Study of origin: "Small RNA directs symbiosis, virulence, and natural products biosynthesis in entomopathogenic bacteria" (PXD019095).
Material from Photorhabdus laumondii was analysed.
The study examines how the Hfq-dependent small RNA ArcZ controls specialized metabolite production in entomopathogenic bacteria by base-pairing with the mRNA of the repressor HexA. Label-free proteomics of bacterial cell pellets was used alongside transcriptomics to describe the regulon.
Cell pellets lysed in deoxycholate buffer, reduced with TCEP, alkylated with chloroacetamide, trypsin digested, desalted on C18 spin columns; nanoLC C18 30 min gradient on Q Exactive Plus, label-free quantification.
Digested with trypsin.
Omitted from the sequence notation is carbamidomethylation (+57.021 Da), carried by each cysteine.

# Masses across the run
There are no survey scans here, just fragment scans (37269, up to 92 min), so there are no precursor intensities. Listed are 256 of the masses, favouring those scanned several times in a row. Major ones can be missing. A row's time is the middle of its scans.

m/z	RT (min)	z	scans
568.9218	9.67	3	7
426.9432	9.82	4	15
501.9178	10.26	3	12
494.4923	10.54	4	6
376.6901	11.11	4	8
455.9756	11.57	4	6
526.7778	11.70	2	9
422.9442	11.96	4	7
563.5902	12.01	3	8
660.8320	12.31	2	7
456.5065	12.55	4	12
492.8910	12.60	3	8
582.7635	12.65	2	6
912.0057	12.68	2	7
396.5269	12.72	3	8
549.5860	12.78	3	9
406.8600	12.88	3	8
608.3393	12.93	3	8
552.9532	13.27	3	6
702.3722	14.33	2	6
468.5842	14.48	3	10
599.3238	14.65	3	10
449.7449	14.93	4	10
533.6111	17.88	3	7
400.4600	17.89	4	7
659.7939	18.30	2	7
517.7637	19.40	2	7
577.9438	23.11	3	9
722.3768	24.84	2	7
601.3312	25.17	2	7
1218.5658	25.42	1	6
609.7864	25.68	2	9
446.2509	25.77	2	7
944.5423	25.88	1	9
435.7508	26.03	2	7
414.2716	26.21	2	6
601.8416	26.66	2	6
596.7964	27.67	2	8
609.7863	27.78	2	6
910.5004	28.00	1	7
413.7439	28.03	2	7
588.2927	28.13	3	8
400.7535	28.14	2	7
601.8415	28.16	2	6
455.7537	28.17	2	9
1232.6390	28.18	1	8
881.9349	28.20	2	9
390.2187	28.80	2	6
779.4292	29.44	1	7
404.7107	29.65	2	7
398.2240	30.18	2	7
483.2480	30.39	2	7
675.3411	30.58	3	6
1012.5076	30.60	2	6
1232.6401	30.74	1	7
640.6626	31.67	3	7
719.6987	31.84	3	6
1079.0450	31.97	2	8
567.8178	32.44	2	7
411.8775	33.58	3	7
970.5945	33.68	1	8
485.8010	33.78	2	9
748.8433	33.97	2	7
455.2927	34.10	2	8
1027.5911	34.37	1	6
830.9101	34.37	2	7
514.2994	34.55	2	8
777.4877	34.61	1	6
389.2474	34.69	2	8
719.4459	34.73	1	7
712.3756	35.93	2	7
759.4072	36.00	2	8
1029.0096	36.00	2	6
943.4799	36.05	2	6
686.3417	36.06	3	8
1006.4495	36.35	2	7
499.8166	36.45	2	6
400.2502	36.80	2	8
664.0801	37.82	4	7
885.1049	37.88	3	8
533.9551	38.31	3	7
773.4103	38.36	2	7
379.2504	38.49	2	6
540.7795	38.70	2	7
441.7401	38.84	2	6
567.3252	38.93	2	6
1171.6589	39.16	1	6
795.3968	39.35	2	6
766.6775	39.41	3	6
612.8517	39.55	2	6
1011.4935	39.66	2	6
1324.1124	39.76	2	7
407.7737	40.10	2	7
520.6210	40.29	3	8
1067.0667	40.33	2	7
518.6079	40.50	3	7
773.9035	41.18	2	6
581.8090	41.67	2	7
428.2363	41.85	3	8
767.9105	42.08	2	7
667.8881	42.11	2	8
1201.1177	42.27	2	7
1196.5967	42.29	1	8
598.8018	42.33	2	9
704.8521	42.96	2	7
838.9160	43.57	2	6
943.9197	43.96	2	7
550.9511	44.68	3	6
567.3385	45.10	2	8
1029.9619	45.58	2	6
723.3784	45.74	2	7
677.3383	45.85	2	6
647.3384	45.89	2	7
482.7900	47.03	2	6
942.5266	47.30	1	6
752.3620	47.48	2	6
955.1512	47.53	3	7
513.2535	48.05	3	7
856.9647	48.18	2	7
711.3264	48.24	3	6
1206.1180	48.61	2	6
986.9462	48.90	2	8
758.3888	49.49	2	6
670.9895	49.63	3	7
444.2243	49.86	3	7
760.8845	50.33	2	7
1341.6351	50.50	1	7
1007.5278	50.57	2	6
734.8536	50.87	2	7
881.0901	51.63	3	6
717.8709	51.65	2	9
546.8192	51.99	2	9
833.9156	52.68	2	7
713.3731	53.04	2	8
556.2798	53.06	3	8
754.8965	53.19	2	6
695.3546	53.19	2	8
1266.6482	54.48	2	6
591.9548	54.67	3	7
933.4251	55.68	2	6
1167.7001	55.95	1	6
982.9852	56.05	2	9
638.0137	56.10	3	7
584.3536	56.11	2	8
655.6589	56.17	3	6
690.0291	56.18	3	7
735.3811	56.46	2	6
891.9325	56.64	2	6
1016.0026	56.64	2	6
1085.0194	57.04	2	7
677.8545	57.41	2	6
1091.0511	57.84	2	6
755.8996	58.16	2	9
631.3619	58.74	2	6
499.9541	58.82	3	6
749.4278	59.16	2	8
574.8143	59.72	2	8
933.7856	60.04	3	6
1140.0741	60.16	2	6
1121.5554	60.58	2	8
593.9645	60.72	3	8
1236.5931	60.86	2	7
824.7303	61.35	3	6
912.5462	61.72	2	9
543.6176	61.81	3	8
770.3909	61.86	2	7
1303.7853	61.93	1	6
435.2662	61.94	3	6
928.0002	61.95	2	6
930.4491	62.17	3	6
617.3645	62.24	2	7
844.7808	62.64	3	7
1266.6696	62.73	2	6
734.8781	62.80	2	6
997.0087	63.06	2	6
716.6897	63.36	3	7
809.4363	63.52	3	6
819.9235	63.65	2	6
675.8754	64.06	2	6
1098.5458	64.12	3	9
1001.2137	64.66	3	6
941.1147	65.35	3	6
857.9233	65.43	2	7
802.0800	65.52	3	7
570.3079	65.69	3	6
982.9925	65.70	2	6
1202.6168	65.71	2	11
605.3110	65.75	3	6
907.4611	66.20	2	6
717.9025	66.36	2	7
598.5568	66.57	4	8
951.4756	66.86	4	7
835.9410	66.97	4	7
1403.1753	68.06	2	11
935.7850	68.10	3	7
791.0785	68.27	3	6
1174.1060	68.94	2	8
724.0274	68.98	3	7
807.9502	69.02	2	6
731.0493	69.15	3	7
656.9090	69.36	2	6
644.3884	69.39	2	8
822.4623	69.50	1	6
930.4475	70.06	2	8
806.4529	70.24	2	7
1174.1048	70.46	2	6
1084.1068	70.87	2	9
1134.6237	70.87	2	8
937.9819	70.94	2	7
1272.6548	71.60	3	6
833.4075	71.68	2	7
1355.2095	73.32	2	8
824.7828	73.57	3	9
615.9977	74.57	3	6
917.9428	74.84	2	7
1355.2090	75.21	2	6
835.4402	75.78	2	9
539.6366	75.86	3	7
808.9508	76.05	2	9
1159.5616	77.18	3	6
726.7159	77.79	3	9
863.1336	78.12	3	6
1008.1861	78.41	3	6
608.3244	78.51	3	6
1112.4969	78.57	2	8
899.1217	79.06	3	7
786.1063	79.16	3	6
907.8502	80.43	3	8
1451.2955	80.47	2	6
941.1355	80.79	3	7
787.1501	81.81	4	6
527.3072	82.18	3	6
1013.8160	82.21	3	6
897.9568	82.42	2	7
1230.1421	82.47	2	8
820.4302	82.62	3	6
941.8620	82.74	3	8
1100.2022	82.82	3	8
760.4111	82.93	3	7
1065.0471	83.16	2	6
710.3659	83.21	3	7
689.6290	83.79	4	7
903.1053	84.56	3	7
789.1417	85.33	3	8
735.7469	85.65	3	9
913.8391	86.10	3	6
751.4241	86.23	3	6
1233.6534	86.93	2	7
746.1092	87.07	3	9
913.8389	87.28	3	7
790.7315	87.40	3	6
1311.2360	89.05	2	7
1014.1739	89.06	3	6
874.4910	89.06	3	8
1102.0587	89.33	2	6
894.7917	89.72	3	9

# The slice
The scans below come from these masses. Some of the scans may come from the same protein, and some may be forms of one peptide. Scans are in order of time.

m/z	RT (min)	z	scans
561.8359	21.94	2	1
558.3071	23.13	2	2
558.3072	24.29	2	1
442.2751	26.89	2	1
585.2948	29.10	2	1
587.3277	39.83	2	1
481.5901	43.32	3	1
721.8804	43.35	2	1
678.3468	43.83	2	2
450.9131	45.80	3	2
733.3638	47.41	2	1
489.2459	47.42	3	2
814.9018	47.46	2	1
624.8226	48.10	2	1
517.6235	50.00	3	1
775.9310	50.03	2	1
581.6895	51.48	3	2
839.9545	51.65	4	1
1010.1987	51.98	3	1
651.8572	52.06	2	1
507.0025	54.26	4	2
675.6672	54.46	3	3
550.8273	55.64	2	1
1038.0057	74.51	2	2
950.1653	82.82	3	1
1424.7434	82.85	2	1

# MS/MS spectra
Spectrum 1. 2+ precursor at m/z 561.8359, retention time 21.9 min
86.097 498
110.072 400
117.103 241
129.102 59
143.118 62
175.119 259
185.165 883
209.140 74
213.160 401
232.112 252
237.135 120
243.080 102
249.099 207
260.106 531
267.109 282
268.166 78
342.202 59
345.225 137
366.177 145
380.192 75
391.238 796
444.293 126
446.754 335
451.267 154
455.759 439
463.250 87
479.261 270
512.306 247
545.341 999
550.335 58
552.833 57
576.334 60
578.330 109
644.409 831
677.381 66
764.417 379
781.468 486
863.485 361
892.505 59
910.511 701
Peak identities: 86.10: Imm-L/I; 110.07: Imm-H; 175.12: y1; 185.17: a2; 209.14: internal HV-CO; 213.16: b2; 237.14: internal HV; 249.10: internal EH-H2O; 267.11: internal EH; 342.20: b3; 345.23: y3; 366.18: internal EHV; 380.19: internal IEH; 391.24: y7++; 444.29: y4; 446.75: y8-H2O++; 451.27: a4; 455.76: y8++; 479.26: b4; 512.31: y9++; 545.34: y5; 550.34: a5; 552.83: precursor-H2O++; 578.33: b5; 644.41: y6; 781.47: y7; 892.51: y8-H2O; 910.51: y8
Rank 1: VIEHVTVAVR, 99%
Source protein: Uncharacterized protein (GPY51_18695, A0A6L9JNE2)
Probably co-isolated: VCVSTLSAASK [z=2] - 260.11: b2; 463.25: y5; 576.33: y6; 677.38: y7; 764.42: y8; 863.49: y9

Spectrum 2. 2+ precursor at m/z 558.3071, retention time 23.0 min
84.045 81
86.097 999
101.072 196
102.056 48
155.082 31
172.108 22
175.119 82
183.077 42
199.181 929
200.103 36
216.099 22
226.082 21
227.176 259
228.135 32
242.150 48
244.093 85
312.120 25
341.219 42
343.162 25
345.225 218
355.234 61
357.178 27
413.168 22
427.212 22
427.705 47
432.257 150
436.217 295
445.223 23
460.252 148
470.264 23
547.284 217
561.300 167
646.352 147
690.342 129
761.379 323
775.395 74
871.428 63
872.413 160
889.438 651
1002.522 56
Peak identities: 84.05: Imm-E-H2O; 86.10: Imm-L/I; 101.07: Imm-Q; 102.06: Imm-E; 172.11: internal QA-CO; 175.12: y1; 199.18: a2; 200.10: internal QA; 227.18: b2; 242.15: internal IQ; 345.23: y3; 355.23: b3; 436.22: y8-H2O++; 445.22: y8++; 460.25: y4; 561.30: y5; 690.34: y6; 761.38: y7; 871.43: y8-H2O; 872.41: y8-NH3; 889.44: y8; 1002.52: y9
Rank 1: LIQAETDGLR, 99%
Source protein: Uncharacterized protein (GPY51_18695, A0A6L9JNE2)

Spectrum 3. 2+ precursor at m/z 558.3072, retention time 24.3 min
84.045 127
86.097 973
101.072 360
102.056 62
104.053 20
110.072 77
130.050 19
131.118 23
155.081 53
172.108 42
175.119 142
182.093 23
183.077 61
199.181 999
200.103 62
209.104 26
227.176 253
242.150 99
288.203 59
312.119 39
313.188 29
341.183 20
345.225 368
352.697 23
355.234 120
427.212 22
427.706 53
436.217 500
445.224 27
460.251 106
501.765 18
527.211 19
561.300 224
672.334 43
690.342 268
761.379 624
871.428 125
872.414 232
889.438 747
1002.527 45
Same precursor as scan 2. The peaks in common include that scan's y3, y4, y5, y6, y7, y8, y8++ and y9.
Peak identities: 84.05: Imm-E-H2O; 86.10: Imm-L/I; 101.07: Imm-Q; 102.06: Imm-E; 172.11: internal QA-CO; 175.12: y1; 199.18: a2; 200.10: internal QA; 227.18: b2; 242.15: internal IQ; 288.20: y2; 313.19: internal IQA; 345.23: y3; 355.23: b3; 436.22: y8-H2O++; 445.22: y8++; 460.25: y4; 501.77: y9++; 561.30: y5; 672.33: y6-H2O; 690.34: y6; 761.38: y7; 871.43: y8-H2O; 872.41: y8-NH3; 889.44: y8; 1002.53: y9
Rank 1: LIQAETDGLR, 99%
Source protein: Uncharacterized protein (GPY51_18695, A0A6L9JNE2)

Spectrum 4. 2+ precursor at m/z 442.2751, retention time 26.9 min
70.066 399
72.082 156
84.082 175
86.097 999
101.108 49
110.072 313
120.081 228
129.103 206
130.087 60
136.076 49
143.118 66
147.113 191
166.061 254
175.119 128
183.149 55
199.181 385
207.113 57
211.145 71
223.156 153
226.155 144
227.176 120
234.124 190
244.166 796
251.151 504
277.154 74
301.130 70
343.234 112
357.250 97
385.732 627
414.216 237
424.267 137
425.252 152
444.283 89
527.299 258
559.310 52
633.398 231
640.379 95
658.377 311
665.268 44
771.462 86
Peak identities: 70.07: Imm-P; 84.08: Imm-K-NH3; 86.10: Imm-L/I; 101.11: Imm-K; 110.07: Imm-H; 129.10: y1-H2O; 130.09: y1-NH3; 136.08: Imm-Y; 147.11: y1; 183.15: internal LP-CO; 199.18: internal LL-CO; 211.15: internal LP; 223.16: a2; 226.16: y2-H2O; 227.18: internal LL; 244.17: y2; 251.15: b2; 277.15: internal YL; 301.13: internal HY; 357.25: y3; 385.73: y6++; 414.22: b3; 527.30: b4; 633.40: y5; 640.38: b5
Rank 1: LHYLLPK, 99%
Source protein: Phosphatidylserine decarboxylase proenzyme (psd, Q7MYS6)

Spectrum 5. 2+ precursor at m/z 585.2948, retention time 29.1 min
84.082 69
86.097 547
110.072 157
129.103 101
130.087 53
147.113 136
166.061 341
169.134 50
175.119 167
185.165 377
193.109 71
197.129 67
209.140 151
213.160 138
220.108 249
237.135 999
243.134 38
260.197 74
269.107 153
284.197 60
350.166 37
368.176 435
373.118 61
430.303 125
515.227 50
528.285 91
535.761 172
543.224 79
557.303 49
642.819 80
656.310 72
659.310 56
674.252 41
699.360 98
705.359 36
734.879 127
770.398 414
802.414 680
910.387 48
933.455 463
Peak identities: 84.08: Imm-K-NH3; 86.10: Imm-L/I; 110.07: Imm-H; 129.10: y1-H2O; 130.09: y1-NH3; 147.11: y1; 209.14: a2; 237.14: b2; 260.20: y2; 269.11: internal HM; 284.20: internal GLL; 350.17: b3-H2O; 368.18: b3; 373.12: internal PCD; 430.30: y4; 535.76: y9++; 543.22: internal PCDGL; 656.31: internal PCDGLL; 705.36: y6; 802.41: y7; 910.39: b8; 933.46: y8
Rank 1: VHMPCDGLLK, 99%
Source protein: Phosphatidylserine decarboxylase proenzyme (psd, Q7MYS6)

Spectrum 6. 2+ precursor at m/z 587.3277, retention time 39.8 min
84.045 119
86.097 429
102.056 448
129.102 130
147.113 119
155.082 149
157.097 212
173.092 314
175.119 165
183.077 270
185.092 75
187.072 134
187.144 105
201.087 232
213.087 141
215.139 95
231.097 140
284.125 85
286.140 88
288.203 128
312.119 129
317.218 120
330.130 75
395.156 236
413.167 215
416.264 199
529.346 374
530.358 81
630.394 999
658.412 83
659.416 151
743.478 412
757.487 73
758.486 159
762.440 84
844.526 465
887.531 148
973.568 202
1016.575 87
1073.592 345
Peak identities: 84.05: Imm-E-H2O; 86.10: Imm-L/I; 102.06: a1; 173.09: a2; 175.12: y1; 183.08: b2-H2O; 187.14: internal TL-CO; 201.09: b2; 213.09: internal ET-H2O; 215.14: internal TL; 231.10: internal ET; 288.20: y2; 312.12: b3-H2O; 330.13: b3; 413.17: b4-H2O; 416.26: y3; 529.35: y4; 530.36: y4 isotope; 630.39: y5; 743.48: y6; 844.53: y7; 973.57: y8
Rank 1: EAETLTLQLR, 99%
Source protein: Uncharacterized protein (GPY51_18695, A0A6L9JNE2)
Probably co-isolated: VGEEVEIVGIK [z=2] - 147.11: y1; 157.10: b2; 286.14: b3; 317.22: y3; 658.41: y6; 757.49: y7

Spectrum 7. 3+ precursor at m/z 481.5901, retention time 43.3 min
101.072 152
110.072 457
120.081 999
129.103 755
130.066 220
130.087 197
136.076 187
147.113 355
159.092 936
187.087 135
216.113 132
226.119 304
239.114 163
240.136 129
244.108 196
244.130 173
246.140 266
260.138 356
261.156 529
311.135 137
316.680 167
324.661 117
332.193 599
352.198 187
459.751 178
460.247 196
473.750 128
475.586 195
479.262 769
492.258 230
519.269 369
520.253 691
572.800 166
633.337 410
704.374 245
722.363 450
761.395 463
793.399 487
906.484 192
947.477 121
Peak identities: 101.07: a1; 110.07: Imm-H; 120.08: Imm-F; 129.10: y1-H2O; 130.09: y1-NH3; 147.11: y1; 159.09: Imm-W; 216.11: internal GW-CO; 239.11: internal TH; 240.14: y4++; 244.11: internal GW; 244.13: y2-NH3; 260.14: b5-H2O++; 261.16: y2; 316.68: b6-H2O++; 324.66: y5-NH3++; 332.19: y3; 352.20: b7-H2O++; 473.75: b9-H2O++; 475.59: precursor-H2O+++; 479.26: y4; 519.27: b5-H2O; 520.25: b5-NH3; 572.80: y10++; 633.34: b6-NH3; 704.37: b7-NH3; 722.36: y6; 761.40: b8-NH3; 793.40: y7; 906.48: y8; 947.48: b9-NH3
Rank 1: QGITHLAGWFANK, 99%
Source protein: Phosphatidylserine decarboxylase proenzyme (psd, Q7MYS6)

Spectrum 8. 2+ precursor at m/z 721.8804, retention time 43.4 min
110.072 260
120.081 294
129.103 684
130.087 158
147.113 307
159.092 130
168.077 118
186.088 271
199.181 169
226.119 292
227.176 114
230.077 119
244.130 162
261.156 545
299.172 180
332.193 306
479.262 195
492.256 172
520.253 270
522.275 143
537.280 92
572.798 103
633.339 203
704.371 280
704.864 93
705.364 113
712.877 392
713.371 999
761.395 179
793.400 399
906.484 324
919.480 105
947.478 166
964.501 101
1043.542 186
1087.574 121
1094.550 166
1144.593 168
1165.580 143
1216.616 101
Same neutral mass as scan 7, in a different charge state and at about the same time. Shared peaks include scan 7's y1, y2, y3, y4, y7, y8 and y10++.
Peak identities: 110.07: Imm-H; 120.08: Imm-F; 129.10: y1-H2O; 130.09: y1-NH3; 147.11: y1; 159.09: Imm-W; 168.08: b2-H2O; 186.09: b2; 244.13: y2-NH3; 261.16: y2; 299.17: b3; 332.19: y3; 479.26: y4; 520.25: b5-NH3; 522.28: y9++; 537.28: b5; 572.80: y10++; 633.34: b6-NH3; 704.37: b7-NH3; 705.36: b7-NH3 isotope; 712.88: precursor-H2O++; 713.37: precursor-NH3++; 761.40: b8-NH3; 793.40: y7; 906.48: y8; 947.48: b9-NH3; 964.50: b9; 1043.54: y9; 1094.55: b10-NH3; 1144.59: y10; 1165.58: b11-NH3
Rank 1: QGITHLAGWFANK, 99%
Source protein: Phosphatidylserine decarboxylase proenzyme (psd, Q7MYS6)

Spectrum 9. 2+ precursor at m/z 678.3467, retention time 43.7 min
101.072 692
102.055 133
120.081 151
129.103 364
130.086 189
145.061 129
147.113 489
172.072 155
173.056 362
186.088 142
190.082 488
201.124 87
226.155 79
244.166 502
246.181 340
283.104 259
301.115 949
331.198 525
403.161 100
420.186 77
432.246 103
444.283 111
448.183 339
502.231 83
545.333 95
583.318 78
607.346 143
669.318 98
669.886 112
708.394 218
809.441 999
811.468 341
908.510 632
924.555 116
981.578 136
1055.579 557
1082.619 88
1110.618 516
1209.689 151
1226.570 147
Peak identities: 101.07: Imm-Q; 120.08: Imm-F; 129.10: y1-H2O; 130.09: y1-NH3; 145.06: a2; 147.11: y1; 173.06: b2; 186.09: internal GQ; 201.12: internal VT; 226.16: y2-H2O; 244.17: y2; 283.10: b3-H2O; 301.12: b3; 331.20: y3; 420.19: a4; 444.28: y4; 448.18: b4; 583.32: y10-H2O++; 607.35: y5; 708.39: y6; 809.44: y7; 908.51: y8; 1055.58: y9
Rank 1: DGQFVTTYLSPK, 99%
Source protein: Phosphatidylserine decarboxylase proenzyme (psd, Q7MYS6)

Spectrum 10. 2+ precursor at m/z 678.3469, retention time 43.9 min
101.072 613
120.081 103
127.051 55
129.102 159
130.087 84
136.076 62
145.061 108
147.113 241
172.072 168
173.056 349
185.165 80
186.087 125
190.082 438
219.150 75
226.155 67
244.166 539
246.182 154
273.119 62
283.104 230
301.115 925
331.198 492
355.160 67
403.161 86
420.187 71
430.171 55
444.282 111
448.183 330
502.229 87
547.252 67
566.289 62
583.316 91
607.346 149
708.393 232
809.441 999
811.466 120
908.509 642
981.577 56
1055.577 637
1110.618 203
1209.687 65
The same precursor as scan 9 and at about the same time. Recurring here: that scan's y2, y3, y4, y5, y6, y7, y8 and y9.
Peak identities: 101.07: Imm-Q; 120.08: Imm-F; 129.10: y1-H2O; 130.09: y1-NH3; 136.08: Imm-Y; 145.06: a2; 147.11: y1; 173.06: b2; 186.09: internal GQ; 226.16: y2-H2O; 244.17: y2; 273.12: a3; 283.10: b3-H2O; 301.12: b3; 331.20: y3; 420.19: a4; 430.17: b4-H2O; 444.28: y4; 448.18: b4; 547.25: b5; 583.32: y10-H2O++; 607.35: y5; 708.39: y6; 809.44: y7; 908.51: y8; 1055.58: y9
Rank 1: DGQFVTTYLSPK, 99%
Source protein: Phosphatidylserine decarboxylase proenzyme (psd, Q7MYS6)

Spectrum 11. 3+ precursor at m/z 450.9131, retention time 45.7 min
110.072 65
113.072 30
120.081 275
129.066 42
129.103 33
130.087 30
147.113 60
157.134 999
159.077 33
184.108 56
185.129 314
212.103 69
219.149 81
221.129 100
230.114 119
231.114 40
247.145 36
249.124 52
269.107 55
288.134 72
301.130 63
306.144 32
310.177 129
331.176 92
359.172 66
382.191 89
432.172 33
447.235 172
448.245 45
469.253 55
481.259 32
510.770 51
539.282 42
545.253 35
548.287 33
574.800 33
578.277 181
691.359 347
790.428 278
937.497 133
Peak identities: 110.07: Imm-H; 120.08: Imm-F; 129.07: internal AG; 129.10: y1-H2O; 130.09: y1-NH3; 147.11: y1; 157.13: a2; 159.08: internal GT; 185.13: b2; 212.10: internal AGT-H2O; 219.15: internal FV-CO; 221.13: internal TF-CO; 230.11: internal AGT; 231.11: internal TF-H2O; 247.15: internal FV; 249.12: internal TF; 269.11: internal MH; 288.13: internal GTF-H2O; 301.13: internal HY; 306.14: internal GTF; 310.18: y2; 382.19: internal LMH; 432.17: internal MHY; 447.24: y3; 448.25: y3 isotope; 469.25: y7++; 481.26: internal VLMH; 510.77: y8-H2O++; 539.28: y9-H2O++; 545.25: internal LMHY; 548.29: y9++; 574.80: y10-H2O++; 578.28: y4; 691.36: y5; 790.43: y6; 937.50: y7
Rank 1: ALAGTFVLMHYK, 99%
Source protein: Uncharacterized protein (GPY51_18695, A0A6L9JNE2)

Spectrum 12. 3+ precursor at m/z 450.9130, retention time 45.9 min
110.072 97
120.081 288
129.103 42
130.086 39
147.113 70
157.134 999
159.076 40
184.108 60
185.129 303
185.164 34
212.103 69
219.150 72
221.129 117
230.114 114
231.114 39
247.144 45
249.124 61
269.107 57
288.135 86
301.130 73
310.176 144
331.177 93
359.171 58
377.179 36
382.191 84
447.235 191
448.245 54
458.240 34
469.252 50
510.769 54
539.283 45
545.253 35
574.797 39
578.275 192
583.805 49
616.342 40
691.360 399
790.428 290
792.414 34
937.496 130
Same precursor as scan 11 and at about the same time. Shared peaks include that scan's y1, y2, y3, y4, y5, y6, y7 and y7++.
Peak identities: 110.07: Imm-H; 120.08: Imm-F; 129.10: y1-H2O; 130.09: y1-NH3; 147.11: y1; 157.13: a2; 159.08: internal GT; 185.13: b2; 212.10: internal AGT-H2O; 219.15: internal FV-CO; 221.13: internal TF-CO; 230.11: internal AGT; 231.11: internal TF-H2O; 247.14: internal FV; 249.12: internal TF; 269.11: internal MH; 301.13: internal HY; 310.18: y2; 377.18: internal AGTF; 382.19: internal LMH; 447.24: y3; 448.25: y3 isotope; 469.25: y7++; 510.77: y8-H2O++; 539.28: y9-H2O++; 545.25: internal LMHY; 574.80: y10-H2O++; 578.28: y4; 583.81: y10++; 691.36: y5; 790.43: y6; 937.50: y7
Rank 1: ALAGTFVLMHYK, 99%
Source protein: Uncharacterized protein (GPY51_18695, A0A6L9JNE2)

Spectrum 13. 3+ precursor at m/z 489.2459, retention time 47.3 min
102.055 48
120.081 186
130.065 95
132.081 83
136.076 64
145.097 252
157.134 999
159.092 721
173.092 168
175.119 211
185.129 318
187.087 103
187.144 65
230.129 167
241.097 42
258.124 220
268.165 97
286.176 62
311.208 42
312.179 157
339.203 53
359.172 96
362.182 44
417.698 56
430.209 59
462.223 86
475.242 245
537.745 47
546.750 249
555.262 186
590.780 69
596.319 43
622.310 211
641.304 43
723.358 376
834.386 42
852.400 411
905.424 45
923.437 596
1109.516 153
Peak identities: 102.06: Imm-E; 120.08: Imm-F; 136.08: Imm-Y; 145.10: internal TA-CO; 157.13: a2; 159.09: Imm-W; 173.09: internal TA; 175.12: y1; 185.13: b2; 230.13: internal AW-CO; 258.12: internal AW; 268.17: b3-H2O; 286.18: b3; 312.18: y2; 339.20: b4-H2O; 359.17: internal TAW; 362.18: y5++; 417.70: y6-H2O++; 430.21: internal TAWA; 462.22: y7++; 475.24: y3; 546.75: y8-NH3++; 555.26: y8++; 590.78: y9++; 596.32: b6-H2O; 622.31: y4; 641.30: y10++; 723.36: y5; 834.39: y6-H2O; 852.40: y6; 905.42: y7-H2O; 923.44: y7; 1109.52: y8
Rank 1: ALTAWAETFYHR, 99%
Source protein: Uncharacterized protein (GPY51_18695, A0A6L9JNE2)

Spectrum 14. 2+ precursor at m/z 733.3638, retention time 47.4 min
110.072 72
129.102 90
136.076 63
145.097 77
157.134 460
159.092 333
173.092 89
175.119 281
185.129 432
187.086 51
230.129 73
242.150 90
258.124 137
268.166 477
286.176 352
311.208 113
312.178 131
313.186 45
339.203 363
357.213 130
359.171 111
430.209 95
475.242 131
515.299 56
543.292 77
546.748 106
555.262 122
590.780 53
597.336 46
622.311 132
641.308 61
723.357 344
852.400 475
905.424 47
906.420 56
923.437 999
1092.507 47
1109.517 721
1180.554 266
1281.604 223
Same neutral mass as scan 13, at another charge and at about the same time. Shared peaks include scan 13's y4, y5, y6, y7, y8, y8++, y9++ and y10++.
Peak identities: 110.07: Imm-H; 136.08: Imm-Y; 145.10: internal TA-CO; 157.13: a2; 159.09: Imm-W; 173.09: internal TA; 175.12: y1; 185.13: b2; 230.13: internal AW-CO; 258.12: internal AW; 268.17: b3-H2O; 286.18: b3; 312.18: y2; 313.19: y2 isotope; 339.20: b4-H2O; 357.21: b4; 359.17: internal TAW; 430.21: internal TAWA; 475.24: y3; 515.30: a5; 543.29: b5; 546.75: y8-NH3++; 555.26: y8++; 590.78: y9++; 622.31: y4; 641.31: y10++; 723.36: y5; 852.40: y6; 905.42: y7-H2O; 906.42: y7-NH3; 923.44: y7; 1109.52: y8; 1180.55: y9; 1281.60: y10
Rank 1: ALTAWAETFYHR, 99%
Source protein: Uncharacterized protein (GPY51_18695, A0A6L9JNE2)

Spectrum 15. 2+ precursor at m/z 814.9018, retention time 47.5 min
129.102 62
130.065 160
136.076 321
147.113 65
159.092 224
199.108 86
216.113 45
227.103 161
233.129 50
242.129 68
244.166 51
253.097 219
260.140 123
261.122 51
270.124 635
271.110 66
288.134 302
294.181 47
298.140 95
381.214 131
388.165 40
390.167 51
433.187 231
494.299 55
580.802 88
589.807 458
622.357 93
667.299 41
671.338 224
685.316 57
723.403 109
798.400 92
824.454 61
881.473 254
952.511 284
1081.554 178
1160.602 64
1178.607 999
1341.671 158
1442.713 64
Peak identities: 129.10: y1-H2O; 136.08: Imm-Y; 147.11: y1; 159.09: Imm-W; 199.11: internal PE-CO; 227.10: internal PE; 233.13: internal YP-CO; 260.14: a2; 261.12: internal YP; 270.12: b2-H2O; 288.13: b2; 294.18: y2; 298.14: internal PEA; 381.21: y3; 390.17: internal YPE; 433.19: b3-H2O; 494.30: y4; 580.80: y12-H2O++; 589.81: y12++; 622.36: y6; 671.34: y13++; 723.40: y7; 824.45: y8; 881.47: y9; 952.51: y10; 1081.55: y11; 1160.60: y12-H2O; 1178.61: y12; 1341.67: y13; 1442.71: y14
Rank 1: WTYPEAGTTGAISFK, 99%
Source protein: Phosphatidylserine decarboxylase proenzyme (psd, Q7MYS6)

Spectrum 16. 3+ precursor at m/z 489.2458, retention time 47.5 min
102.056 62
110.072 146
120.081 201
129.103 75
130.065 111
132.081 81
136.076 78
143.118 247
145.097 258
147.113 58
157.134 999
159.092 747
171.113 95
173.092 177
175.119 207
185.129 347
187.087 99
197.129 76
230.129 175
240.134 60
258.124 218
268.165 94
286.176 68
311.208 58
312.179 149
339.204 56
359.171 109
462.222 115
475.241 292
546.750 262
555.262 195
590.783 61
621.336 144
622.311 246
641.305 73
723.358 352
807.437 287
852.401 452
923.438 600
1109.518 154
Same precursor as scan 13 and at about the same time. The peaks in common include scan 13's y5, y6, y7, y7++, y8, y8++, y9++ and y10++.
Peak identities: 102.06: Imm-E; 110.07: Imm-H; 120.08: Imm-F; 136.08: Imm-Y; 145.10: internal TA-CO; 157.13: a2; 159.09: Imm-W; 173.09: internal TA; 175.12: y1; 185.13: b2; 230.13: internal AW-CO; 258.12: internal AW; 268.17: b3-H2O; 286.18: b3; 312.18: y2; 339.20: b4-H2O; 359.17: internal TAW; 462.22: y7++; 475.24: y3; 546.75: y8-NH3++; 555.26: y8++; 590.78: y9++; 622.31: y4; 641.31: y10++; 723.36: y5; 852.40: y6; 923.44: y7; 1109.52: y8
Rank 1: ALTAWAETFYHR, 99%
Source protein: Uncharacterized protein (GPY51_18695, A0A6L9JNE2)

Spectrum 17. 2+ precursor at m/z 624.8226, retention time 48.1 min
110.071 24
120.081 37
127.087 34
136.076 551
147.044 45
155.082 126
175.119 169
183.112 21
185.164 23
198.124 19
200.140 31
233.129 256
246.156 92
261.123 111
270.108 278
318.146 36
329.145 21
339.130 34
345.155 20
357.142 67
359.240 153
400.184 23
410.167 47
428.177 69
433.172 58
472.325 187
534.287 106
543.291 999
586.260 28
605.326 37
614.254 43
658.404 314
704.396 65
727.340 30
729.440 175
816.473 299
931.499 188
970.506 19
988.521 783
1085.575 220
Peak identities: 127.09: internal PG-CO; 136.08: Imm-Y; 155.08: internal PG; 175.12: y1; 233.13: a2; 246.16: y2; 261.12: b2; 270.11: internal PGD; 318.15: b3; 345.16: internal SAW; 357.14: internal PGDS; 359.24: y3; 428.18: internal PGDSA; 433.17: b4; 472.33: y4; 534.29: y10-H2O++; 543.29: y10++; 614.25: internal PGDSAW; 658.40: y5; 729.44: y6; 816.47: y7; 931.50: y8; 970.51: y9-H2O; 988.52: y9; 1085.58: y10
Rank 1: YPGDSAWILAR, 99%
Source protein: Uncharacterized protein (GPY51_18695, A0A6L9JNE2)

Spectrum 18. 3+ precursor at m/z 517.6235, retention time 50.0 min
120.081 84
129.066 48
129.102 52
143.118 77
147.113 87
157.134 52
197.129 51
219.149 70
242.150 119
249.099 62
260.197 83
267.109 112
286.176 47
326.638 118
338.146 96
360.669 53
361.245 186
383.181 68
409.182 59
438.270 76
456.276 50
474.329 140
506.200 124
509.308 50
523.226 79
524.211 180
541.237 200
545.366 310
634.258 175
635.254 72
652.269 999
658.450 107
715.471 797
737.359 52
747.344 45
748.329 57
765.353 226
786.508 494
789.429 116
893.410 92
Peak identities: 129.07: internal AG; 129.10: y1-H2O; 147.11: y1; 242.15: internal QL; 249.10: b2-H2O; 260.20: y2; 267.11: b2; 286.18: internal ALT; 326.64: b6++; 338.15: b3; 361.25: y3; 383.18: b7++; 409.18: b4; 474.33: y4; 506.20: b5-H2O; 524.21: b5; 545.37: y5; 634.26: b6-H2O; 635.25: b6-H2O isotope; 652.27: b6; 658.45: y6; 715.47: y7; 737.36: a7; 747.34: b7-H2O; 748.33: b7-NH3; 765.35: b7; 786.51: y8; 893.41: b9
Rank 1: EHAADQLAGLALTLK, 99%
Source protein: Uncharacterized protein (GPY51_18695, A0A6L9JNE2)

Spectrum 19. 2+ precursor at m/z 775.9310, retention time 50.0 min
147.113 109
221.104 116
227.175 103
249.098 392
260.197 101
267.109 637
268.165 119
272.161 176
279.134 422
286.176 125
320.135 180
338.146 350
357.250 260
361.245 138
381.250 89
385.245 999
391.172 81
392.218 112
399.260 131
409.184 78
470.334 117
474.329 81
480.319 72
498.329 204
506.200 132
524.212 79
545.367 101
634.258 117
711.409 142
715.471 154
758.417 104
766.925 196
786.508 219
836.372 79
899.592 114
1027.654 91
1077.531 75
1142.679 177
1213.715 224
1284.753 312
The same neutral mass as scan 18, in a different charge state and at about the same time. Shared peaks include that scan's b5, y1, y2, y3, y4, y5, y7 and y8.
Peak identities: 147.11: y1; 249.10: b2-H2O; 260.20: y2; 267.11: b2; 268.17: internal ALT-H2O; 286.18: internal ALT; 320.14: b3-H2O; 338.15: b3; 361.25: y3; 385.25: y8-NH3++; 391.17: b4-H2O; 399.26: internal LALT; 409.18: b4; 474.33: y4; 506.20: b5-H2O; 524.21: b5; 545.37: y5; 634.26: b6-H2O; 711.41: y14++; 715.47: y7; 766.93: precursor-H2O++; 786.51: y8; 899.59: y9; 1027.65: y10; 1077.53: b11; 1142.68: y11; 1213.72: y12; 1284.75: y13
Rank 1: EHAADQLAGLALTLK, 99%
Source protein: Uncharacterized protein (GPY51_18695, A0A6L9JNE2)

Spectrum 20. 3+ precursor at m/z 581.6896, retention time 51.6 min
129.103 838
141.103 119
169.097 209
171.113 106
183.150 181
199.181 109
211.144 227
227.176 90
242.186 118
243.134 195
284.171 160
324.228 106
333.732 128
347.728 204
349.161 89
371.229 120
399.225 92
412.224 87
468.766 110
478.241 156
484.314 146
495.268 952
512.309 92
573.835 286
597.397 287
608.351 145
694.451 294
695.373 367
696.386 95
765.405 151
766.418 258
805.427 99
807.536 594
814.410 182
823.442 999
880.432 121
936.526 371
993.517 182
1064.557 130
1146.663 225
Peak identities: 129.10: y1-H2O; 171.11: internal LG; 183.15: internal LP-CO; 199.18: internal LL-CO; 211.14: internal LP; 227.18: internal LL; 242.19: b2; 243.13: internal EL; 284.17: y2; 324.23: internal LLP; 347.73: b6++; 349.16: internal PNH; 371.23: b3; 412.22: y8++; 468.77: y9++; 478.24: y4-NH3; 484.31: b4; 495.27: y4; 573.84: y11++; 597.40: b5; 608.35: y5; 694.45: b6; 766.42: y7; 805.43: y8-H2O; 807.54: b7; 823.44: y8; 936.53: y9; 1146.66: y11
Rank 1: IKELLPLLGASLPNHK, 99%
Source protein: Uncharacterized protein (GPY51_18695, A0A6L9JNE2)

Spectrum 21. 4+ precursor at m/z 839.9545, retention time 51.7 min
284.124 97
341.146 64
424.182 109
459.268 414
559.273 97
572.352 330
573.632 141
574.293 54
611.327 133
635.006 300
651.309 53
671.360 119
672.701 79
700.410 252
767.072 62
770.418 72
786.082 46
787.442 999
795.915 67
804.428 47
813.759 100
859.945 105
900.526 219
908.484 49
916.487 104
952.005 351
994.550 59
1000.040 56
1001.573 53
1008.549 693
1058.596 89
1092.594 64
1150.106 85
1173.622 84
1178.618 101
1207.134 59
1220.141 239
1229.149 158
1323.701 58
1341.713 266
Peak identities: 284.12: internal PAD; 341.15: internal PADG; 459.27: y4; 559.27: b5; 572.35: y5; 573.63: b15+++; 611.33: b16+++; 635.01: b17+++; 671.36: y13++; 672.70: b18+++; 700.41: y6; 767.07: b21+++; 770.42: y7-NH3; 786.08: b22+++; 787.44: y7; 795.92: b14++; 859.95: b15++; 900.53: y8; 908.48: b8-NH3; 916.49: b16++; 952.01: b17++; 1000.04: b18-NH3++; 1001.57: y9; 1008.55: b18++; 1058.60: y10; 1092.59: b20++; 1150.11: b21++; 1173.62: y11; 1178.62: b22++; 1220.14: b23-H2O++; 1229.15: b23++; 1323.70: y13-H2O; 1341.71: y13
Rank 1: SLKDDIRPVVSNEHQLALPADGTISQLGNIR, 90%
Source protein: Phosphatidylserine decarboxylase proenzyme (psd, Q7MYS6)

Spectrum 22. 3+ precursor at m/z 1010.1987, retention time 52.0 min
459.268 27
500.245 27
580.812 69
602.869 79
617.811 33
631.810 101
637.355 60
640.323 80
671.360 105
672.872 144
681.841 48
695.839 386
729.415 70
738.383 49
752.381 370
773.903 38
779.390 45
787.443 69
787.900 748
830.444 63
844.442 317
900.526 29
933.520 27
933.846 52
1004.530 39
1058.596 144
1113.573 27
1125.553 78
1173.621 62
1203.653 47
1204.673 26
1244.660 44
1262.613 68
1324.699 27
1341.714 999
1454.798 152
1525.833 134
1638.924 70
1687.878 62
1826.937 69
Relative to scan 21, the neutral mass is about 328.21 Da lighter. Shared peaks include that scan's y4, y7, y8, y10, y11, y13 and y13++. Shifted by that mass, divided by the ion's charge: scan 21's b14++ to 631.81 (b11++ here), b15++ to 695.84 (b12++ here), b16++ to 752.38 (b13++ here), b17++ to 787.90 (b14++ here), b18++ to 844.44 (b15++ here).
Peak identities: 459.27: y4; 500.25: b4; 631.81: b11++; 671.36: y13++; 695.84: b12++; 752.38: b13++; 779.39: b14-NH3++; 787.44: y7; 787.90: b14++; 844.44: b15++; 900.53: y8; 933.52: y26+++; 933.85: y26+++ isotope; 1004.53: precursor-NH3+++; 1058.60: y10; 1125.55: b10; 1173.62: y11; 1244.66: y12; 1262.61: b11; 1341.71: y13; 1454.80: y14; 1525.83: y15; 1638.92: y16; 1687.88: b15
Rank 1: DDIRPVVSNEHQLALPADGTISQLGNIR, 90%
Source protein: Phosphatidylserine decarboxylase proenzyme (psd, Q7MYS6)

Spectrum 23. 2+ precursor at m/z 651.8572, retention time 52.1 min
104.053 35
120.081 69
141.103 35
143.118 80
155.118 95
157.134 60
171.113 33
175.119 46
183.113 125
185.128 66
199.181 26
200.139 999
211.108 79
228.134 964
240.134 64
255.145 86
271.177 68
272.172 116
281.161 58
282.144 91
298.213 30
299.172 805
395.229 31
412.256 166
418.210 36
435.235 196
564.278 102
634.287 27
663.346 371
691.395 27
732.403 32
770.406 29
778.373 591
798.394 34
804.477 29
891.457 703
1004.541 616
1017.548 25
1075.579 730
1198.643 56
Peak identities: 157.13: internal LA-CO; 175.12: y1; 185.13: internal LA; 200.14: a2; 211.11: b2-NH3; 228.13: b2; 255.15: y2-NH3; 271.18: a3; 272.17: y2; 281.16: b3-H2O; 282.14: b3-NH3; 298.21: internal LAL; 299.17: b3; 395.23: b4-NH3; 412.26: b4; 418.21: y3-NH3; 435.24: y3; 564.28: y4; 663.35: y5; 778.37: y6; 891.46: y7; 1004.54: y8; 1075.58: y9
Rank 1: NLALIDVEYPR, 99%
Source protein: Uncharacterized protein (GPY51_18695, A0A6L9JNE2)

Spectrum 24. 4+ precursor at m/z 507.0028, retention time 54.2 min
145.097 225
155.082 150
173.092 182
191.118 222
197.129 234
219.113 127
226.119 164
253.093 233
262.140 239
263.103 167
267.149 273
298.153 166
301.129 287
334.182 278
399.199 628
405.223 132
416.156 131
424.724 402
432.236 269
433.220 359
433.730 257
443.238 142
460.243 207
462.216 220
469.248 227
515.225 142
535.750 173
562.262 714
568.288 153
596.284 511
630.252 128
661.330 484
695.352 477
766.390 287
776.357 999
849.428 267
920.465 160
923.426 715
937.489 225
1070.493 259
Peak identities: 145.10: internal AT-CO; 155.08: internal AT-H2O; 173.09: internal AT; 191.12: internal AF-CO; 219.11: internal AF; 253.09: internal HD; 262.14: y2; 263.10: internal FD; 298.15: b5-H2O++; 301.13: internal HY; 399.20: y3; 416.16: internal YHD; 432.24: b4-H2O; 433.22: b4-NH3; 433.73: b8-H2O++; 462.22: y7++; 469.25: b9-H2O++; 515.23: internal DVYH; 535.75: y8++; 562.26: y4; 596.28: b5-NH3; 661.33: y5; 695.35: b6-NH3; 766.39: b7-NH3; 776.36: y6; 923.43: y7; 937.49: b9-H2O; 1070.49: y8
Rank 1: QLAHYVATAFFDVYHDK, 90%
Source protein: Uncharacterized protein (GPY51_18695, A0A6L9JNE2)

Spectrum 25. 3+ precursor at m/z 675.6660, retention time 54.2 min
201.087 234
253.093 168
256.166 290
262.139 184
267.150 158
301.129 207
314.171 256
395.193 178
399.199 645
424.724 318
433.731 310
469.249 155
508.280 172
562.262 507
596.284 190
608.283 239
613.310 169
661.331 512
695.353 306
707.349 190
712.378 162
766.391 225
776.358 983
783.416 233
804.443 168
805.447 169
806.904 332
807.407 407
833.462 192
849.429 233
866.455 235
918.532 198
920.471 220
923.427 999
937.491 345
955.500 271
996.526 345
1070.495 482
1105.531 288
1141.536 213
The same neutral mass as scan 24, in a different charge state and at about the same time. The peaks in common include that scan's y2, y3, y4, y5, y6, y7 and y8.
Peak identities: 253.09: internal HD; 262.14: y2; 301.13: internal HY; 399.20: y3; 433.73: b8-H2O++; 469.25: b9-H2O++; 562.26: y4; 596.28: b5-NH3; 613.31: b5; 661.33: y5; 695.35: b6-NH3; 712.38: b6; 766.39: b7-NH3; 776.36: y6; 783.42: b7; 866.46: b8-H2O; 923.43: y7; 937.49: b9-H2O; 955.50: b9; 1070.50: y8; 1141.54: y9
Rank 1: QLAHYVATAFFDVYHDK, 99%
Source protein: Uncharacterized protein (GPY51_18695, A0A6L9JNE2)

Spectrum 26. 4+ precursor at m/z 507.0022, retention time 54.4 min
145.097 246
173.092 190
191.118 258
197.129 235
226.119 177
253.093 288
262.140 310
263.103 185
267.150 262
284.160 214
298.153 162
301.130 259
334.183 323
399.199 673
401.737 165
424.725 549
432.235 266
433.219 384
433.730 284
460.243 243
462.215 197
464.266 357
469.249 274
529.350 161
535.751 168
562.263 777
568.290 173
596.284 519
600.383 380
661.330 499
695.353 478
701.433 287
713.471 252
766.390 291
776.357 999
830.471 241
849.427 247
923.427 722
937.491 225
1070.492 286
The same precursor as scan 24 and at about the same time. Recurring here: that scan's y3, y4, y5, y6, y7, y7++, y8 and y8++.
Peak identities: 145.10: internal AT-CO; 173.09: internal AT; 253.09: internal HD; 262.14: y2; 263.10: internal FD; 298.15: b5-H2O++; 301.13: internal HY; 399.20: y3; 432.24: b4-H2O; 433.22: b4-NH3; 433.73: b8-H2O++; 462.22: y7++; 469.25: b9-H2O++; 535.75: y8++; 562.26: y4; 596.28: b5-NH3; 661.33: y5; 695.35: b6-NH3; 766.39: b7-NH3; 776.36: y6; 923.43: y7; 937.49: b9-H2O; 1070.49: y8
Rank 1: QLAHYVATAFFDVYHDK, 90%
Source protein: Uncharacterized protein (GPY51_18695, A0A6L9JNE2)

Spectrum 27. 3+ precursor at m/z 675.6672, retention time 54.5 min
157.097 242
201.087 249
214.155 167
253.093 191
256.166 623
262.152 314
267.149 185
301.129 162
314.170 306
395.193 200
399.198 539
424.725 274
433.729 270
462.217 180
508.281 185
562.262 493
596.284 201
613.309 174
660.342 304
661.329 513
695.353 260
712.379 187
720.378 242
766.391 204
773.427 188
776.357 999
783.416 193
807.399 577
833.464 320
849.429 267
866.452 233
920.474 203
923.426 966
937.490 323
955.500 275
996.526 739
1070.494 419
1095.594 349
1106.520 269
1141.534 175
Same neutral mass as scan 26, at another charge and at about the same time. The peaks in common include scan 26's y3, y4, y5, y6, y7, y7++ and y8.
Peak identities: 214.16: a2; 253.09: internal HD; 301.13: internal HY; 399.20: y3; 433.73: b8-H2O++; 462.22: y7++; 562.26: y4; 596.28: b5-NH3; 613.31: b5; 661.33: y5; 695.35: b6-NH3; 712.38: b6; 766.39: b7-NH3; 776.36: y6; 783.42: b7; 866.45: b8-H2O; 923.43: y7; 937.49: b9-H2O; 955.50: b9; 1070.49: y8; 1141.53: y9
Rank 1: QLAHYVATAFFDVYHDK, 99%
Source protein: Uncharacterized protein (GPY51_18695, A0A6L9JNE2)

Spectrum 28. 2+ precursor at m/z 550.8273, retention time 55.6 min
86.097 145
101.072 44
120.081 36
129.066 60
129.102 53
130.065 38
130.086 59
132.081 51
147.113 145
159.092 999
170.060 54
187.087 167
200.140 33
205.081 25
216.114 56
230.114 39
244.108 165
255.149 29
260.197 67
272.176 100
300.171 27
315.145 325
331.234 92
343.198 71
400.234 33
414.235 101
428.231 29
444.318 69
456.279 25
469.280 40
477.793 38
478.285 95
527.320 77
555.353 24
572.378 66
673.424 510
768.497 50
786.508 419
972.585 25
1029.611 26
Peak identities: 86.10: Imm-L/I; 101.07: a2; 129.07: b2; 129.10: y1-H2O; 130.09: y1-NH3; 147.11: y1; 159.09: Imm-W; 216.11: internal GW-CO; 230.11: internal TQ; 244.11: internal GW; 260.20: y2; 272.18: internal WL-CO; 300.17: internal WL; 315.15: b3; 331.23: y3; 343.20: internal LTQ; 400.23: a4; 414.24: internal TQLA; 428.23: b4; 444.32: y4; 456.28: internal LTQL; 477.79: y8-H2O++; 478.29: y8-NH3++; 555.35: y5-NH3; 572.38: y5; 673.42: y6; 768.50: y7-H2O; 786.51: y7; 972.59: y8; 1029.61: y9
Rank 1: AGWLTQLAIK, 99%
Source protein: Phosphatidylserine decarboxylase proenzyme (psd, Q7MYS6)

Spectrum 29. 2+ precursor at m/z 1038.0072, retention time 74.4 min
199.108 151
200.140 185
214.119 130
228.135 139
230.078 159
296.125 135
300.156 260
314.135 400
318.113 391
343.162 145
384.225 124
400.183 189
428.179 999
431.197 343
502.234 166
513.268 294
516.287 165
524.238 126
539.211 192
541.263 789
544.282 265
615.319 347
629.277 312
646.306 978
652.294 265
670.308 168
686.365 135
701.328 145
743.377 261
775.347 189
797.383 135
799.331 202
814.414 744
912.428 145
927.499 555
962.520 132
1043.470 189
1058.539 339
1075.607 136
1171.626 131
Peak identities: 199.11: internal PT; 200.14: internal NI-CO; 228.14: internal NI; 230.08: internal DN; 296.13: internal PTD-H2O; 300.16: internal GEL; 314.14: internal PTD; 318.11: b3; 343.16: internal DNI; 384.23: internal LAQA; 428.18: internal PTDN; 431.20: b4; 516.29: a5; 541.26: internal PTDNI; 544.28: b5; 615.32: b6; 629.28: y6-NH3; 646.31: y6; 743.38: b7; 775.35: y7; 797.38: b8-NH3; 814.41: b8; 927.50: b9; 1058.54: b10; 1171.63: b11
Rank 1: MGELLAQAIMLEEPTDNIS, 99%
Source protein: Phosphatidylserine decarboxylase proenzyme (psd, Q7MYS6)

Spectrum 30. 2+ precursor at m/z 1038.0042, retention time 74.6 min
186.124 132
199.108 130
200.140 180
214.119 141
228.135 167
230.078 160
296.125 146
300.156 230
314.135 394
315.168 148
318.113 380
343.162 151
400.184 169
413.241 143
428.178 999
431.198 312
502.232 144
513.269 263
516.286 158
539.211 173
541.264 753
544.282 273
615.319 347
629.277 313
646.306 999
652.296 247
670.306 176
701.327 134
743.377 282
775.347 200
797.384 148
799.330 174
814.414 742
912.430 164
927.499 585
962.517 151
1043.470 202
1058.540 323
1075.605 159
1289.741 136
Same precursor as scan 29 and at about the same time. The peaks in common include scan 29's b5, b6, b7, b8, b9, b10, y6 and y7.
Peak identities: 199.11: internal PT; 200.14: internal NI-CO; 228.14: internal NI; 230.08: internal DN; 296.13: internal PTD-H2O; 300.16: internal GEL; 314.14: internal PTD; 315.17: y3-H2O; 318.11: b3; 343.16: internal DNI; 413.24: internal GELL; 428.18: internal PTDN; 431.20: b4; 516.29: a5; 541.26: internal PTDNI; 544.28: b5; 615.32: b6; 629.28: y6-NH3; 646.31: y6; 743.38: b7; 775.35: y7; 797.38: b8-NH3; 814.41: b8; 927.50: b9; 1058.54: b10
Rank 1: MGELLAQAIMLEEPTDNIS, 99%
Source protein: Phosphatidylserine decarboxylase proenzyme (psd, Q7MYS6)

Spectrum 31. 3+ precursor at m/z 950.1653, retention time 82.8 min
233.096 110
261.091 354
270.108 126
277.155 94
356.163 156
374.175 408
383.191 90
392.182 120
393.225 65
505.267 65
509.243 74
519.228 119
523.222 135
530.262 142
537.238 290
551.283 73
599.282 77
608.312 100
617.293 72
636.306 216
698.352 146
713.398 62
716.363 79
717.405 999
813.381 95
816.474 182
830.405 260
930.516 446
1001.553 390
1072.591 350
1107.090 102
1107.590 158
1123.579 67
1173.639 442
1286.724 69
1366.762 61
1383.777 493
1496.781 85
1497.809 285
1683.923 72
Peak identities: 233.10: a2; 261.09: b2; 270.11: internal PGD; 277.16: internal IY; 356.16: b3-H2O; 374.18: b3; 383.19: internal PGDL; 393.23: y3; 509.24: a4; 519.23: b4-H2O; 530.26: internal PGDLF; 537.24: b4; 608.31: a5; 617.29: internal PGDLFS; 636.31: b5; 717.41: y6; 816.47: y7; 930.52: y8; 1001.55: y9; 1072.59: y10; 1107.09: y21++; 1107.59: y21++ isotope; 1173.64: y11; 1286.72: y12; 1383.78: y13; 1497.81: y14; 1683.92: y16
Rank 1: EMIYVPGDLFSVNPLTAANVPNLFAR, 99%
Source protein: Phosphatidylserine decarboxylase proenzyme (psd, Q7MYS6)

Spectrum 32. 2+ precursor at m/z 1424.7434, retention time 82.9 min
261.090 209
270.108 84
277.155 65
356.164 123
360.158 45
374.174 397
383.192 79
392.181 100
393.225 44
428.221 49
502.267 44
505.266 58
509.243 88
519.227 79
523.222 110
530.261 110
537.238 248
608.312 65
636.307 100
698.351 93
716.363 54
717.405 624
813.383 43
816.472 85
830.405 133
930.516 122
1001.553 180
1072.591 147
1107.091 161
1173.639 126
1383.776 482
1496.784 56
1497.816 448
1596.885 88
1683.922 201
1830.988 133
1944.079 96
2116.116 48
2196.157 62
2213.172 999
Same neutral mass as scan 31, in a different charge state and at about the same time. Recurring here: that scan's y8, y9, y10, y11, y13, y14, y16 and y21++.
Peak identities: 261.09: b2; 270.11: internal PGD; 277.16: internal IY; 356.16: b3-H2O; 374.17: b3; 383.19: internal PGDL; 393.23: y3; 509.24: a4; 519.23: b4-H2O; 530.26: internal PGDLF; 537.24: b4; 608.31: a5; 636.31: b5; 717.41: y6; 816.47: y7; 930.52: y8; 1001.55: y9; 1072.59: y10; 1107.09: y21++; 1173.64: y11; 1383.78: y13; 1497.82: y14; 1596.89: y15; 1683.92: y16; 1830.99: y17; 1944.08: y18; 2116.12: y20; 2196.16: y21-NH3; 2213.17: y21
Rank 1: EMIYVPGDLFSVNPLTAANVPNLFAR, 99%
Source protein: Phosphatidylserine decarboxylase proenzyme (psd, Q7MYS6)

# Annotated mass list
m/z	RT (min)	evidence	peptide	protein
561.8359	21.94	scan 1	VIEHVTVAVR	Uncharacterized protein (A0A6L9JNE2)
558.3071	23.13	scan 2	LIQAETDGLR	Uncharacterized protein (A0A6L9JNE2)
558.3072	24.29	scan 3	LIQAETDGLR	Uncharacterized protein (A0A6L9JNE2)
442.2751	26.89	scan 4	LHYLLPK	psd
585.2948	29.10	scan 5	VHMPCDGLLK	psd
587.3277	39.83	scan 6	EAETLTLQLR	Uncharacterized protein (A0A6L9JNE2)
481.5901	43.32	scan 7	QGITHLAGWFANK	psd
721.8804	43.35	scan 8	QGITHLAGWFANK	psd
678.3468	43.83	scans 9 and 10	DGQFVTTYLSPK	psd
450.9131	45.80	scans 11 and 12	ALAGTFVLMHYK	Uncharacterized protein (A0A6L9JNE2)
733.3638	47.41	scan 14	ALTAWAETFYHR	Uncharacterized protein (A0A6L9JNE2)
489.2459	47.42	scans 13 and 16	ALTAWAETFYHR	Uncharacterized protein (A0A6L9JNE2)
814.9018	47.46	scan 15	WTYPEAGTTGAISFK	psd
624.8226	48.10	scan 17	YPGDSAWILAR	Uncharacterized protein (A0A6L9JNE2)
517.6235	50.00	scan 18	EHAADQLAGLALTLK	Uncharacterized protein (A0A6L9JNE2)
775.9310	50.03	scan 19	EHAADQLAGLALTLK	Uncharacterized protein (A0A6L9JNE2)
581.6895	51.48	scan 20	IKELLPLLGASLPNHK	Uncharacterized protein (A0A6L9JNE2)
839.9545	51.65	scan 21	SLKDDIRPVVSNEHQLALPADGTISQLGNIR	psd
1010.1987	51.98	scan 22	DDIRPVVSNEHQLALPADGTISQLGNIR	psd
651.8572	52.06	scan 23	NLALIDVEYPR	Uncharacterized protein (A0A6L9JNE2)
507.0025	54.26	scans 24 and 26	QLAHYVATAFFDVYHDK	Uncharacterized protein (A0A6L9JNE2)
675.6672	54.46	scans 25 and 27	QLAHYVATAFFDVYHDK	Uncharacterized protein (A0A6L9JNE2)
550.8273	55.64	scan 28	AGWLTQLAIK	psd
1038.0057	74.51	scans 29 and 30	MGELLAQAIMLEEPTDNIS	psd
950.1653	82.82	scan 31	EMIYVPGDLFSVNPLTAANVPNLFAR	psd
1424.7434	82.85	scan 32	EMIYVPGDLFSVNPLTAANVPNLFAR	psd

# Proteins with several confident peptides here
- Scans 1, 2, 3, 6, 11, 12, 13, 14, 16, 17, 18, 19, 20, 23, 24, 25, 26 and 27: 10 peptides of Uncharacterized protein (GPY51_18695, A0A6L9JNE2). These scans cover residues 12-49, 59-68, 81-92, 109-133, 139-149 and 152-179 of its 201 residues.
- Scans 4, 5, 7, 8, 9, 10, 15, 21, 22, 28, 29, 30, 31 and 32: 10 peptides of Phosphatidylserine decarboxylase proenzyme (psd, Q7MYS6). These scans cover residues 9-28, 30-39, 70-100, 130-141, 146-181, 228-242 and 279-297 of its 297 residues.